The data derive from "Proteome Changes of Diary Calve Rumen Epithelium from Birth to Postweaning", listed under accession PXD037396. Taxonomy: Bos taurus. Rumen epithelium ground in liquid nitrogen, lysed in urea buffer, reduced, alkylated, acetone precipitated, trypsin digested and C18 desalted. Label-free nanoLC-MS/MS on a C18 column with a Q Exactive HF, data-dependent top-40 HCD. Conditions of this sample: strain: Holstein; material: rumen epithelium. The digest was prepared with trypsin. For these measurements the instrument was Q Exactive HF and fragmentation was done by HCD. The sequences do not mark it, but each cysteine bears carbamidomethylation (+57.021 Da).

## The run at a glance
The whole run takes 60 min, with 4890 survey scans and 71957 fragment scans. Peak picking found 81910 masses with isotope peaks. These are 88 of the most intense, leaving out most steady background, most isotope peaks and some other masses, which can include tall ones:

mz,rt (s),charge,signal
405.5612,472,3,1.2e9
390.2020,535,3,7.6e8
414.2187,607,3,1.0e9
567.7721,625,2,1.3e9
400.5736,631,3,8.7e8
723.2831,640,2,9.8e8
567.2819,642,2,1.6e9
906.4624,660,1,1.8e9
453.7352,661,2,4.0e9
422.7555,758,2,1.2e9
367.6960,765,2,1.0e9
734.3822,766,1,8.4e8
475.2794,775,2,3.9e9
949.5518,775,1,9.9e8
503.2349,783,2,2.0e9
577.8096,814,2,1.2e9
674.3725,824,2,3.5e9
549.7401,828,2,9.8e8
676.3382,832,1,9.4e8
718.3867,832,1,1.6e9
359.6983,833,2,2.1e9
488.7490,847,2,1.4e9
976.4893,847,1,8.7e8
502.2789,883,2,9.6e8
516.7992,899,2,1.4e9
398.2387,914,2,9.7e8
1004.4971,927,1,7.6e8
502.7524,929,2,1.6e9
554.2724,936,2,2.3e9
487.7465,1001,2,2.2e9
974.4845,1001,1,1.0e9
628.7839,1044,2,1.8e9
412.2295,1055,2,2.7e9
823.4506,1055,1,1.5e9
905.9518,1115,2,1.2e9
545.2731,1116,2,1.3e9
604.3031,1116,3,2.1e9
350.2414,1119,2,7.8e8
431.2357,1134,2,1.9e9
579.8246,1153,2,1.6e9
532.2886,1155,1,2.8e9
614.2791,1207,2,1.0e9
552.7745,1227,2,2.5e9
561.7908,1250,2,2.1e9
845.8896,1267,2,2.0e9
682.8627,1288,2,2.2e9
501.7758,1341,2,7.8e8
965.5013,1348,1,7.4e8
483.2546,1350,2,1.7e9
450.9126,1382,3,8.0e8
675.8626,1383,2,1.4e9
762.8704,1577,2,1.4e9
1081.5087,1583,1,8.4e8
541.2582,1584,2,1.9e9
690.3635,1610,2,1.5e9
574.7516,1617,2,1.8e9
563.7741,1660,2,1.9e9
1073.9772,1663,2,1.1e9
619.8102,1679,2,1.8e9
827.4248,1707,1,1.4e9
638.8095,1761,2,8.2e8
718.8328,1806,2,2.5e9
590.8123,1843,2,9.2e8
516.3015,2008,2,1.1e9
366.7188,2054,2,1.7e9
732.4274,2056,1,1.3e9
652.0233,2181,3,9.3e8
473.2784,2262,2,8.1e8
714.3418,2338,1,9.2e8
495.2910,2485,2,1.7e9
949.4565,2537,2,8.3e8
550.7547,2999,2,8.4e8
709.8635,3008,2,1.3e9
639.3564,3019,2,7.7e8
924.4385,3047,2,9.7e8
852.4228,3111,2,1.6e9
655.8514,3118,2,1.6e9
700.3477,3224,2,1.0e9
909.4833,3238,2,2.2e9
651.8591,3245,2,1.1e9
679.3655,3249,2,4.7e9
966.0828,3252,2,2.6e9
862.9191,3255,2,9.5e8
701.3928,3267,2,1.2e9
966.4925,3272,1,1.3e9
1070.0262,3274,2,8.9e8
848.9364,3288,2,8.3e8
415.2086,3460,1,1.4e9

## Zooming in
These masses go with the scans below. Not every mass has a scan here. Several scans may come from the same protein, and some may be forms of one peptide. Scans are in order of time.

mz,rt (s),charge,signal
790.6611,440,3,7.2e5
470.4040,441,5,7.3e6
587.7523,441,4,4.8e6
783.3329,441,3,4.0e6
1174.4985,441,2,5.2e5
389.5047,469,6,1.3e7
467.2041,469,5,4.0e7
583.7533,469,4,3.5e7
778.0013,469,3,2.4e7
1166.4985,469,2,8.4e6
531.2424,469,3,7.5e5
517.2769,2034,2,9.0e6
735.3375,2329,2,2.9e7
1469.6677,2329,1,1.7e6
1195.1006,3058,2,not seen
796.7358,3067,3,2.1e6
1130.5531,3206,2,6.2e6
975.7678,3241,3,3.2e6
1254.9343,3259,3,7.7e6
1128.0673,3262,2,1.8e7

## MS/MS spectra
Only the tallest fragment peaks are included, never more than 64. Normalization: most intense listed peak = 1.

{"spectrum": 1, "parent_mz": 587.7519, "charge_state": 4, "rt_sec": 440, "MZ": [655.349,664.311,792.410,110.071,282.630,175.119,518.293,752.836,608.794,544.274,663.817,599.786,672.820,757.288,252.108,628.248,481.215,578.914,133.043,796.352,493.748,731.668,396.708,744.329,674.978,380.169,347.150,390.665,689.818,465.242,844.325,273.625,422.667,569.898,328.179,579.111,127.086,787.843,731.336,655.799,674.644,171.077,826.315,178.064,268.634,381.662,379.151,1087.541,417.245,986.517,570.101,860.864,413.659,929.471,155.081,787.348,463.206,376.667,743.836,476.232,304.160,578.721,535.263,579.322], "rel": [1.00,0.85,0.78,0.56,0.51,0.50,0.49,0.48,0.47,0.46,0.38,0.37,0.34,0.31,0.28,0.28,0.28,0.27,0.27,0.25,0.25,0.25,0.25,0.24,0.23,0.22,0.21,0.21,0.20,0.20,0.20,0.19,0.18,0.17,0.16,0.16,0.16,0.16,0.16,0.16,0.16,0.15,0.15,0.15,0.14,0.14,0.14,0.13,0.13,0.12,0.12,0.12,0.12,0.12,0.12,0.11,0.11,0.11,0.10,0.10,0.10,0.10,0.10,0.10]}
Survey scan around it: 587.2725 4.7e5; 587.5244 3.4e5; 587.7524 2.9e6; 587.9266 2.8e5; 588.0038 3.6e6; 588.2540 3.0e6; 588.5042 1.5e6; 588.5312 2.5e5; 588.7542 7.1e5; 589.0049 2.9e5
Explained peaks:
175.119: y1
304.160: y2
417.245: y3
518.293: y4
655.349: y5
328.179: y5++
792.410: y6
396.708: y6++
929.471: y7
465.242: y7++
493.748: y8++
1087.541: y9
544.274: y9++
608.794: y10++
672.820: y11++
752.836: y12++
796.352: y13++
860.864: y14++
252.108: b3
380.169: b4
481.215: b5
628.248: b6
757.288: b7
379.151: b7++
844.325: b8
422.667: b8++
535.263: y9-H2O++
599.786: y10-H2O++
663.817: y11-H2O++
664.311: y11-NH3++
743.836: y12-H2O++
744.329: y12-NH3++
787.348: y13-H2O++
787.843: y13-NH3++
463.206: b5-H2O
826.315: b8-H2O
413.659: b8-H2O++
110.071: imm(H)
133.043: imm(C(cam))
Likeliest peptide: GGHQTM(ox)ESCQETGHHHTLER
Probability correct: 99%
Close rivals: none close
Protein: a variant or close relative of Desmocollin-2 (DSC2, P33545)

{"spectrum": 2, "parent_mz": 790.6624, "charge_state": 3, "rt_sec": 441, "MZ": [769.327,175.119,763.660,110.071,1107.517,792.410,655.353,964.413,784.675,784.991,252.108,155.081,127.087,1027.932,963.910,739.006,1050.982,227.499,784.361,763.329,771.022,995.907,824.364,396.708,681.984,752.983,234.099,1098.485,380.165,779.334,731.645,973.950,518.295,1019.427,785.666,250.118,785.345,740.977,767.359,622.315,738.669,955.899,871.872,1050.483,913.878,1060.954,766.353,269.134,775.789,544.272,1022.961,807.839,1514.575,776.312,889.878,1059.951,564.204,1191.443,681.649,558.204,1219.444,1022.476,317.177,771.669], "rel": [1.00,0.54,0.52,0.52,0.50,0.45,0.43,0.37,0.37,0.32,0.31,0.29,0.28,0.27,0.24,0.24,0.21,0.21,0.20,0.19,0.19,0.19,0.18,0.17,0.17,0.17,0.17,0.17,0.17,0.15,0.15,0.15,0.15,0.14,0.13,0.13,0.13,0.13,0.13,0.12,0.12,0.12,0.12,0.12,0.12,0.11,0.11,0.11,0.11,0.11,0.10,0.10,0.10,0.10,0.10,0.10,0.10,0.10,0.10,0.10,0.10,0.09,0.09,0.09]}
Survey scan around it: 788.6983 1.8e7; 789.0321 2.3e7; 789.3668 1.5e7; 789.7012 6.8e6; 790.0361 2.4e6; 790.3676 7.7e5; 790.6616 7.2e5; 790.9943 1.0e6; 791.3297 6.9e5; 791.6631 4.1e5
Explained peaks:
175.119: y1
518.295: y4
655.353: y5
792.410: y6
396.708: y6++
544.272: y9++
871.872: y14++
995.907: y16++
252.108: b3
380.165: b4
963.910: y16-CH4SO++
234.099: b3-H2O
558.204: b10-NH3++
1219.444: b11-CH4SO
1514.575: b14-CH4SO
769.327: parent-CH4SO+++
784.991: parent-NH3+++
110.071: imm(H)
964.413: y16-CH4SO++ M+1
Likeliest peptide: GGHQTM(ox)ESCQETGHHHTLER, carrying a sodium ion in place of a proton (+21.982 Da) at an undetermined site
Probability correct: 40%
Close rivals: none close
Protein: a variant or close relative of Desmocollin-2 (DSC2, P33545), if the peptide is right

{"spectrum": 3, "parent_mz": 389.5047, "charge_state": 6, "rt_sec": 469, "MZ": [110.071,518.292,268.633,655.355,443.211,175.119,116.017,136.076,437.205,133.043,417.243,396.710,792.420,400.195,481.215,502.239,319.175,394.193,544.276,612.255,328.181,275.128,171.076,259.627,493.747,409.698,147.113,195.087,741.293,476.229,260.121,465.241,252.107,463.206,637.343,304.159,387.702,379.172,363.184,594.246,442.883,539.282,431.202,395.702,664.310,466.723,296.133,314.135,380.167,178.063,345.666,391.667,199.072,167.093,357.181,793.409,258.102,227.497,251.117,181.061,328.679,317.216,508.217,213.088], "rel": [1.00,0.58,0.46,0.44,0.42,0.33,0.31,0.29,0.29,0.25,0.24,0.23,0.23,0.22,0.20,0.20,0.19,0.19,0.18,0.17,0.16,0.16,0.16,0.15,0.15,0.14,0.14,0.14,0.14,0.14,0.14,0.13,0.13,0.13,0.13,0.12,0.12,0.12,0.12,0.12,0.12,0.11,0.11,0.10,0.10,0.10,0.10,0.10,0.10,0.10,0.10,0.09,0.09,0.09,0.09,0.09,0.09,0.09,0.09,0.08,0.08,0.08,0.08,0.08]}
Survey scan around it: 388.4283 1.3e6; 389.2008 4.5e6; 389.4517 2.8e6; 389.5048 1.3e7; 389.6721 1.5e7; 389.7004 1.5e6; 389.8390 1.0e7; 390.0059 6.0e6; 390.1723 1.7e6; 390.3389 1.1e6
Compared with scan 1, the neutral mass is about 15.99 Da lighter. Shared peaks include scan 1's y4, y5, y5++, y6, y6++, y7++, y8++ and y9++. Shifted by that mass: scan 1's b6 to 612.255, b7 to 741.293.
Explained peaks:
175.119: y1
304.159: y2
417.243: y3
518.292: y4
655.355: y5
328.181: y5++
792.420: y6
396.710: y6++
465.241: y7++
493.747: y8++
544.276: y9++
363.184: y9+++
252.107: b3
380.167: b4
481.215: b5
612.255: b6
741.293: b7
637.343: y5-H2O
319.175: y5-H2O++
387.702: y6-H2O++
664.310: y11-NH3++
463.206: b5-H2O
594.246: b6-H2O
167.093: internal GH-CO
195.087: internal GH
296.133: internal TGH
110.071: imm(H)
133.043: imm(C(cam))
Likeliest peptide: GGHQTMESCQETGHHHTLER
Probability correct: 99%
Close rivals: none close
Protein: a variant or close relative of Desmocollin-2 (DSC2, P33545)

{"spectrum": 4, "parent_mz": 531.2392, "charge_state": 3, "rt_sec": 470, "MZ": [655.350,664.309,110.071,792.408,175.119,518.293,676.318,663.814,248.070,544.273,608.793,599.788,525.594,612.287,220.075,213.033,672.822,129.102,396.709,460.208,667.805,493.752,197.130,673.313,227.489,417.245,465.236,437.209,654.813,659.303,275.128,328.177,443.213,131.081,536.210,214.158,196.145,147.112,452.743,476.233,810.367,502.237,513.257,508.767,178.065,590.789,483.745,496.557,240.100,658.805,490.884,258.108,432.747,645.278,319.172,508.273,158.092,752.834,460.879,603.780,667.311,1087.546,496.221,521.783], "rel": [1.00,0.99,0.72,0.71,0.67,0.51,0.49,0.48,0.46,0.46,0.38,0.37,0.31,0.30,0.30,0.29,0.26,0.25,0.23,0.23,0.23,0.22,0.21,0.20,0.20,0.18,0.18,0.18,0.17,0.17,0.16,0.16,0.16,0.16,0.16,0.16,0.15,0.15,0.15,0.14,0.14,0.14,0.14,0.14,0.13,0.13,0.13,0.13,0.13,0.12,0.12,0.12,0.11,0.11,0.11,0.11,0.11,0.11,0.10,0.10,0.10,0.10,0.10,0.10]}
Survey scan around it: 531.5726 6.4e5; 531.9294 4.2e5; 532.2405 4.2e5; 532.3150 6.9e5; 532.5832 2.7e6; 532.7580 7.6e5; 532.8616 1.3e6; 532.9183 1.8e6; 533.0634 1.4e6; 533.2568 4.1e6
Against scan 3, the neutral mass is about 740.29 Da lighter. Recurring here: scan 3's y4, y5, y5++, y6, y6++, y7++, y8++ and y9++.
Explained peaks:
175.119: y1
417.245: y3
518.293: y4
655.350: y5
328.177: y5++
792.408: y6
396.709: y6++
465.236: y7++
493.752: y8++
1087.546: y9
544.273: y9++
608.793: y10++
672.822: y11++
752.834: y12++
248.070: b2
158.092: y1-NH3
319.172: y5-H2O++
599.788: y10-H2O++
663.814: y11-H2O++
664.309: y11-NH3++
220.075: a2
258.108: internal QE
110.071: imm(H)
Likeliest peptide: SCQETGHHHTLER
Probability correct: 99%
Close rivals: none close
Protein: a variant or close relative of Desmocollin-2 (DSC2, P33545)

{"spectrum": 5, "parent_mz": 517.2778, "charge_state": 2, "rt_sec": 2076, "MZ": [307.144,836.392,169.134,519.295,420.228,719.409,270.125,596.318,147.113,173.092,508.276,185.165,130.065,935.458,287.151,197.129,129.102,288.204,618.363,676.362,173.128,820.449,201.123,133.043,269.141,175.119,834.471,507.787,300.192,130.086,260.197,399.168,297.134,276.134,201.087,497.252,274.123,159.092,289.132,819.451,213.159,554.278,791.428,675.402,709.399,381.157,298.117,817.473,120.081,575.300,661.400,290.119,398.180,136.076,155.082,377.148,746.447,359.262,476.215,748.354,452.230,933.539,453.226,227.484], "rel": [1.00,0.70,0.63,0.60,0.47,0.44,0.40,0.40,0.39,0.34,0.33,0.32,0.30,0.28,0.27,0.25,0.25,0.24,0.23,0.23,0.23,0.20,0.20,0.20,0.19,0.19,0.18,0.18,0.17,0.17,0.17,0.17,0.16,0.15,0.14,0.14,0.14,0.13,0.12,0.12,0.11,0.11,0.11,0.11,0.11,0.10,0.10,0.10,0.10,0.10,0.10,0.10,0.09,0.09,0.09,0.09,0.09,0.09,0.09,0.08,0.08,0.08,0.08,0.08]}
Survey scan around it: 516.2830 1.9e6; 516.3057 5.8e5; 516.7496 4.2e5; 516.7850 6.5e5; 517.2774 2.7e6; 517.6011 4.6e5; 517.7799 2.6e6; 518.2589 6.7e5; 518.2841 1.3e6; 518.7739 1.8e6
Explained peaks:
147.113: y1
307.144: y2
420.228: y3
519.295: y4
618.363: y5
719.409: y6
129.102: y1-H2O
130.086: y1-NH3
289.132: y2-H2O
290.119: y2-NH3
297.134: b2-H2O
298.117: b2-NH3
398.180: b3-H2O
399.168: b3-NH3
497.252: b4-H2O
596.318: b5-H2O
709.399: b6-H2O
287.151: a2
508.276: parent-H2O++
300.192: internal TVV
133.043: imm(C(cam))
159.092: imm(W)
Likeliest peptide: QWTVVICK
Probability correct: 99%
Close rivals: none close
Protein: a variant or close relative of Desmocollin-2 (DSC2, P33545)

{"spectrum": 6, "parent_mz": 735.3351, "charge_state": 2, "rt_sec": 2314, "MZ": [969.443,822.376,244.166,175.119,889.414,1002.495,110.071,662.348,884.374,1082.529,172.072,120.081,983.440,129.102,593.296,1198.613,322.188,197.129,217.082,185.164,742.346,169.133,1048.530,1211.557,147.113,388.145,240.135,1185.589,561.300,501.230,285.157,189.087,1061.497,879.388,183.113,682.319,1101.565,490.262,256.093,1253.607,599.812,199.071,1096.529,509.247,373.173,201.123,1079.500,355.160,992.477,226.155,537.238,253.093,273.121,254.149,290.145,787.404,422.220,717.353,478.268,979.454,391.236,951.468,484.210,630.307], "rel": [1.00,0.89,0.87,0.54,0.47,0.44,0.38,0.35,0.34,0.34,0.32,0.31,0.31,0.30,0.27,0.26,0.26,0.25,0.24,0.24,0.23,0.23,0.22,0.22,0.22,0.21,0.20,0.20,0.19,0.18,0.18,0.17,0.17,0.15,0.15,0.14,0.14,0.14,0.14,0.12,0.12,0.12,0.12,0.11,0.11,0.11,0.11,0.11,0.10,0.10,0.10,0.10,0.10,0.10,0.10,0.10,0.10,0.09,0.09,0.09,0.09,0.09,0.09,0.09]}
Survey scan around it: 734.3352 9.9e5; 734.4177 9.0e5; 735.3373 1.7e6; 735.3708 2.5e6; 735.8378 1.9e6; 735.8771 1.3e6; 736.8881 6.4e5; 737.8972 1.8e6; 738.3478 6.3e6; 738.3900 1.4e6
Explained peaks:
175.119: y1
290.145: y2
490.262: y4
561.300: y5
662.348: y6
822.376: y7
969.443: y8
1082.529: y9
1253.607: y11
217.082: b2
388.145: b4
501.230: b5
273.121: y2-NH3
199.071: b2-H2O
256.093: b3-H2O
484.210: b5-NH3
189.087: a2
285.157: internal GNL
120.081: imm(F)
Likeliest peptide: DTGNLFCTASIDR
Probability correct: 99%
Close rivals: none close
Protein: Desmocollin-2 (DSC2, P33545)

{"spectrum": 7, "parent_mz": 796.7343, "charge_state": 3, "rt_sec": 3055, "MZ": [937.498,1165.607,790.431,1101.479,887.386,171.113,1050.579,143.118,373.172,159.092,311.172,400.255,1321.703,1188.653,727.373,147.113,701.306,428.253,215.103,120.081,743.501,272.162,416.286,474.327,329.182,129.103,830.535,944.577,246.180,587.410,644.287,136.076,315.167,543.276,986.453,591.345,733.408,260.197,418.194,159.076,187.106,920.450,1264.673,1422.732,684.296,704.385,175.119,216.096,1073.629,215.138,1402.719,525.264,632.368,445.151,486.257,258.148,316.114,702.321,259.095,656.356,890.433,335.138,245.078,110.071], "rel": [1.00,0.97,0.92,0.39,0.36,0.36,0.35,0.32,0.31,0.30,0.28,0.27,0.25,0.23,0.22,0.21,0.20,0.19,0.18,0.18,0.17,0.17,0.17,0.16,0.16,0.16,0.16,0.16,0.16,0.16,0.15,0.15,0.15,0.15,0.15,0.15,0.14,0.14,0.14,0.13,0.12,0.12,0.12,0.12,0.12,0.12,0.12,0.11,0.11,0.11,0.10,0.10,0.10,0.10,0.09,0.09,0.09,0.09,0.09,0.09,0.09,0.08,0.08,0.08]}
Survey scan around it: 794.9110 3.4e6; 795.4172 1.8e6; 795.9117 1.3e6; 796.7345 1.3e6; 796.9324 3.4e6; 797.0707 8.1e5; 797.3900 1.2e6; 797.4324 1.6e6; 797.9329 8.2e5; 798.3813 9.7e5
Explained peaks:
147.113: y1
260.197: y2
474.327: y4
587.410: y5
743.501: y7
830.535: y8
944.577: y9
1073.629: y10
1188.653: y11
1402.719: y13
418.194: b4
644.287: b6
701.306: b7
887.386: b8
986.453: b9
1101.479: b10
129.103: y1-H2O
684.296: internal PEGWVD
159.092: imm(W)
Likeliest peptide: KSSDPEGWVDVDENSGVITILK
Probability correct: 99%
Close rivals: none close
Protein: a variant or close relative of Desmocollin-2 (DSC2, P33545)

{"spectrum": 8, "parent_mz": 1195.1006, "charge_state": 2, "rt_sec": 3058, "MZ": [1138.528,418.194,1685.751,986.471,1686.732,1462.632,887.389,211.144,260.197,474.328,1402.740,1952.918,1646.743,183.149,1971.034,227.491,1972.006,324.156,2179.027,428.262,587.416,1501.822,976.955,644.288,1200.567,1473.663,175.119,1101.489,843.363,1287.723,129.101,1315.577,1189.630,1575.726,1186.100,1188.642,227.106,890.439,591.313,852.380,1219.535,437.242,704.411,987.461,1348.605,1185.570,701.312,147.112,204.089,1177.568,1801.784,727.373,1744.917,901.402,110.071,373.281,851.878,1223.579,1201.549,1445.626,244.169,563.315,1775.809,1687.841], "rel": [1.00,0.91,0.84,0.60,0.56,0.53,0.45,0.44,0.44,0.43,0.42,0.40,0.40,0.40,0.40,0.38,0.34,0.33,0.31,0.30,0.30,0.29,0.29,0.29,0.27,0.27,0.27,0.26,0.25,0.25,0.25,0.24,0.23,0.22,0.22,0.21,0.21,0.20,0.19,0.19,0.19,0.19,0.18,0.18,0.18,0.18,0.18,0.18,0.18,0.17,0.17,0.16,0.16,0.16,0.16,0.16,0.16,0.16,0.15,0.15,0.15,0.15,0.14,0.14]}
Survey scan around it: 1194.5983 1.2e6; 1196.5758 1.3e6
Explained peaks:
147.112: y1
260.197: y2
373.281: y3
474.328: y4
587.416: y5
1188.642: y11
1287.723: y12
1402.740: y13
1501.822: y14
1744.917: y16
1971.034: y18
418.194: b4
644.288: b6
701.312: b7
887.389: b8
986.471: b9
1101.489: b10
1200.567: b11
1315.577: b12
851.878: b16++
1801.784: b17
901.402: b17++
129.101: y1-H2O
843.363: b16-NH3++
1186.100: parent-NH3++
852.380: b16++ M+1
Likeliest peptide: KSSDPEGWVDVDENSGVITILK selected as M+1
Probability correct: 99%
Close rivals: none close
Protein: a variant or close relative of Desmocollin-2 (DSC2, P33545)

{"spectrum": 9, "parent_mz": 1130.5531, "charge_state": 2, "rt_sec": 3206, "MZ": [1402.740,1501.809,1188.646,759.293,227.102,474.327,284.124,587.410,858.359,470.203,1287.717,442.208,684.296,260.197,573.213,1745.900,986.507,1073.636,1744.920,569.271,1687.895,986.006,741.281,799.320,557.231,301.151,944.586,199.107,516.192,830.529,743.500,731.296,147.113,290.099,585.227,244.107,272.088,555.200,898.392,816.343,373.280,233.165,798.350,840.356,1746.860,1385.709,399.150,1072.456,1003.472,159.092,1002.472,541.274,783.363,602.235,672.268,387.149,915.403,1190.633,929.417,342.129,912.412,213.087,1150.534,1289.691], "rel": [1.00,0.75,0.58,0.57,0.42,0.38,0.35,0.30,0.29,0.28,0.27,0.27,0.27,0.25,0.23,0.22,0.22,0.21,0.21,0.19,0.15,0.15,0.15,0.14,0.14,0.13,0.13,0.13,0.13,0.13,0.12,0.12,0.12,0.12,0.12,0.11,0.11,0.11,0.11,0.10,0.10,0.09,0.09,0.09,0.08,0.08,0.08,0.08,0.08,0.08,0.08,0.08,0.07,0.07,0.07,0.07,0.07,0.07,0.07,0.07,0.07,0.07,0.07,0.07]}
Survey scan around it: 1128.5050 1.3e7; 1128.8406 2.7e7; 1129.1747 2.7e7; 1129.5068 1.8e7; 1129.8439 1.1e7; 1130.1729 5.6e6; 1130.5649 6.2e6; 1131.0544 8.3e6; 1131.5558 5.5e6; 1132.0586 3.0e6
Compared with scan 7, this peptide measures about 128.09 Da lighter. Shared peaks include that scan's y2, y4, y5, y7, y8, y9, y11 and y13. Shifted by that mass: that scan's b4 to 290.099 (b3 here), b6 to 516.192 (b5 here), b7 to 573.213 (b6 here), b8 to 759.293 (b7 here), b9 to 858.359 (b8 here).
Explained peaks:
147.113: y1
260.197: y2
373.280: y3
474.327: y4
587.410: y5
743.500: y7
830.529: y8
944.586: y9
1188.646: y11
1287.717: y12
1402.740: y13
1501.809: y14
1687.895: y15
1744.920: y16
986.006: y18++
290.099: b3
387.149: b4
516.192: b5
573.213: b6
759.293: b7
858.359: b8
1072.456: b10
1385.709: y13-NH3
272.088: b3-H2O
555.200: b6-H2O
741.281: b7-H2O
840.356: b8-H2O
731.296: a7
199.107: internal PE-CO
213.087: internal DP
227.102: internal PE
244.107: internal GW
284.124: internal PEG
342.129: internal DPE
399.150: internal DPEG
470.203: internal PEGW
569.271: internal PEGWV
684.296: internal PEGWVD
159.092: imm(W)
986.507: y18++ M+1
Likeliest peptide: SSDPEGWVDVDENSGVITILK
Probability correct: 99%
Close rivals: none close
Protein: a variant or close relative of Desmocollin-2 (DSC2, P33545)

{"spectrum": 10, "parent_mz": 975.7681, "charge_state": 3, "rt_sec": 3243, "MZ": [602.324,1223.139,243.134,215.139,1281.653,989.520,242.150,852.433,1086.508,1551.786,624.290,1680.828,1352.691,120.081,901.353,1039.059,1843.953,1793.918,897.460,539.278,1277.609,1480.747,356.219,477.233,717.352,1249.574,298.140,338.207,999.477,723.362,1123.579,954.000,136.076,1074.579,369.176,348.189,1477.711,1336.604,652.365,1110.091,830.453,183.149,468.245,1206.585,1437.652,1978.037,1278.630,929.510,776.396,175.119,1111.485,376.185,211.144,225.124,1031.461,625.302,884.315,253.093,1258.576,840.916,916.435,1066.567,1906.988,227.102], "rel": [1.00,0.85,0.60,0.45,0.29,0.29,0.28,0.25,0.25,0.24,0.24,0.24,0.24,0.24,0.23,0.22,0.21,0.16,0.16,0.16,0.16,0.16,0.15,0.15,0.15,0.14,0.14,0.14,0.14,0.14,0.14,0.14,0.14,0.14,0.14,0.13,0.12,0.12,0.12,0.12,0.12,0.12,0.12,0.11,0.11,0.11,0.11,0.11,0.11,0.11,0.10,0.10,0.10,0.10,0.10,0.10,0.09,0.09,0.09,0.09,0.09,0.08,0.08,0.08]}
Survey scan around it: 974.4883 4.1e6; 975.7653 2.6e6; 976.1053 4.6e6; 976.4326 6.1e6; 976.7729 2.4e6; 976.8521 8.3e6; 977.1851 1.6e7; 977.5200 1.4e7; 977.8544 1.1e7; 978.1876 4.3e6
Explained peaks:
348.189: y3
477.233: y4
624.290: y5
723.362: y6
999.477: y8
1086.508: y9
1249.574: y10
1336.604: y11
1437.652: y12
243.134: b2
901.353: b8
1111.485: b10
1258.576: b11
225.124: b2-H2O
884.315: b8-NH3
215.139: a2
376.185: internal FEV
120.081: imm(F)
136.076: imm(Y)
Likeliest peptide: IEDENDNAPIFTETSYSFEVFENSK
Probability correct: 99%
Close rivals: none close
Protein: Desmocollin-2 (DSC2, P33545)

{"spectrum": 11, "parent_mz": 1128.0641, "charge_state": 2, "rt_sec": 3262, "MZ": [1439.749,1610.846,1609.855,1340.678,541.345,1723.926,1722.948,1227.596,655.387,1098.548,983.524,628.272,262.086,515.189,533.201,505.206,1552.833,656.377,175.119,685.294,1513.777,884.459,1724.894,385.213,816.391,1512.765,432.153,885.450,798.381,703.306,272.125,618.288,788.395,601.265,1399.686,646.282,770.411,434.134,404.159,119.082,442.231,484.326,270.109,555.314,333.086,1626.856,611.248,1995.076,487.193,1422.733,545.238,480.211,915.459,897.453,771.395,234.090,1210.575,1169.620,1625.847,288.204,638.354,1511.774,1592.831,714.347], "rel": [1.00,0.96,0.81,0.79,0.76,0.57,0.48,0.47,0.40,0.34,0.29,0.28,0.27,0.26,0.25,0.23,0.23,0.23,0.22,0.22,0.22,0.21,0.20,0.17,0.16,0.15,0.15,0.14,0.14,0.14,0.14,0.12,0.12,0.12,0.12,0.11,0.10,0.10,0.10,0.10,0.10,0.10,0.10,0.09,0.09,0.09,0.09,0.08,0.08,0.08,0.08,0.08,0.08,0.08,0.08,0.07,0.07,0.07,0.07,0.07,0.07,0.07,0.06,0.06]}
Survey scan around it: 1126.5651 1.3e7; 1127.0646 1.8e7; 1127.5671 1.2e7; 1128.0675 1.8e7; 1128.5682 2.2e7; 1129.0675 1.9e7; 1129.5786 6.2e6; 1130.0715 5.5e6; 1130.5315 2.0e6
Explained peaks:
175.119: y1
288.204: y2
484.326: y4
541.345: y5
655.387: y6
770.411: y7
884.459: y8
983.524: y9
1098.548: y10
1227.596: y11
1340.678: y12
1439.749: y13
1552.833: y14
1609.855: y15
1722.948: y16
262.086: b2
434.134: b4
533.201: b5
646.282: b6
703.306: b7
816.391: b8
915.459: b9
1210.575: y11-NH3
1422.733: y13-NH3
1592.831: y15-NH3
515.189: b5-H2O
628.272: b6-H2O
685.294: b7-H2O
798.381: b8-H2O
897.453: b9-H2O
234.090: a2
505.206: a5
618.288: a6
788.395: a8
272.125: internal N(deam)GV
333.086: internal CN(deam)G
432.153: internal CN(deam)GV
1610.846: y15 M+1
Likeliest peptide: TCN(deam)GVLGIVLEDVNDNGPVIR
Probability correct: 98%
Close rivals: none close
Protein: a variant or close relative of Desmocollin-2 (DSC2, P33545)

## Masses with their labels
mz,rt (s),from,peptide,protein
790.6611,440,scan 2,"GGHQTM(ox)ESCQETGHHHTLER and a sodium ion in place of a proton (+21.982 Da), position not fixed by the fragments (only a guess)","a variant or close relative of DSC2, if the peptide is right"
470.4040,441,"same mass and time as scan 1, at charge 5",GGHQTM(ox)ESCQETGHHHTLER,a variant or close relative of DSC2
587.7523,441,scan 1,GGHQTM(ox)ESCQETGHHHTLER,a variant or close relative of DSC2
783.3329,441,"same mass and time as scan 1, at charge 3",GGHQTM(ox)ESCQETGHHHTLER,a variant or close relative of DSC2
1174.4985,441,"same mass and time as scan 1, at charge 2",GGHQTM(ox)ESCQETGHHHTLER,a variant or close relative of DSC2
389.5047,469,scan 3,GGHQTMESCQETGHHHTLER,a variant or close relative of DSC2
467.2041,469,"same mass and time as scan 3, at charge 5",GGHQTMESCQETGHHHTLER,a variant or close relative of DSC2
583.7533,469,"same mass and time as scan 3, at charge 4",GGHQTMESCQETGHHHTLER,a variant or close relative of DSC2
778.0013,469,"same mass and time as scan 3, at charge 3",GGHQTMESCQETGHHHTLER,a variant or close relative of DSC2
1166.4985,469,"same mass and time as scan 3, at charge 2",GGHQTMESCQETGHHHTLER,a variant or close relative of DSC2
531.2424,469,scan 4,SCQETGHHHTLER,a variant or close relative of DSC2
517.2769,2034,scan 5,QWTVVICK,a variant or close relative of DSC2
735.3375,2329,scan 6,DTGNLFCTASIDR,DSC2
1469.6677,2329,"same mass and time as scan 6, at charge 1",DTGNLFCTASIDR,DSC2
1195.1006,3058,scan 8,KSSDPEGWVDVDENSGVITILK selected as M+1,a variant or close relative of DSC2
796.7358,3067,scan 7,KSSDPEGWVDVDENSGVITILK,a variant or close relative of DSC2
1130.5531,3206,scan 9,SSDPEGWVDVDENSGVITILK,a variant or close relative of DSC2
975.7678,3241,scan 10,IEDENDNAPIFTETSYSFEVFENSK,DSC2
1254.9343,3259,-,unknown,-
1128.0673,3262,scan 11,TCN(deam)GVLGIVLEDVNDNGPVIR,a variant or close relative of DSC2

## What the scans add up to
- Scans 1, 3, 4, 5, 6, 7, 8, 9, 10 and 11: 8 peptides of Desmocollin-2 (DSC2, P33545) or of its close relatives. Scan 2 may belong here too.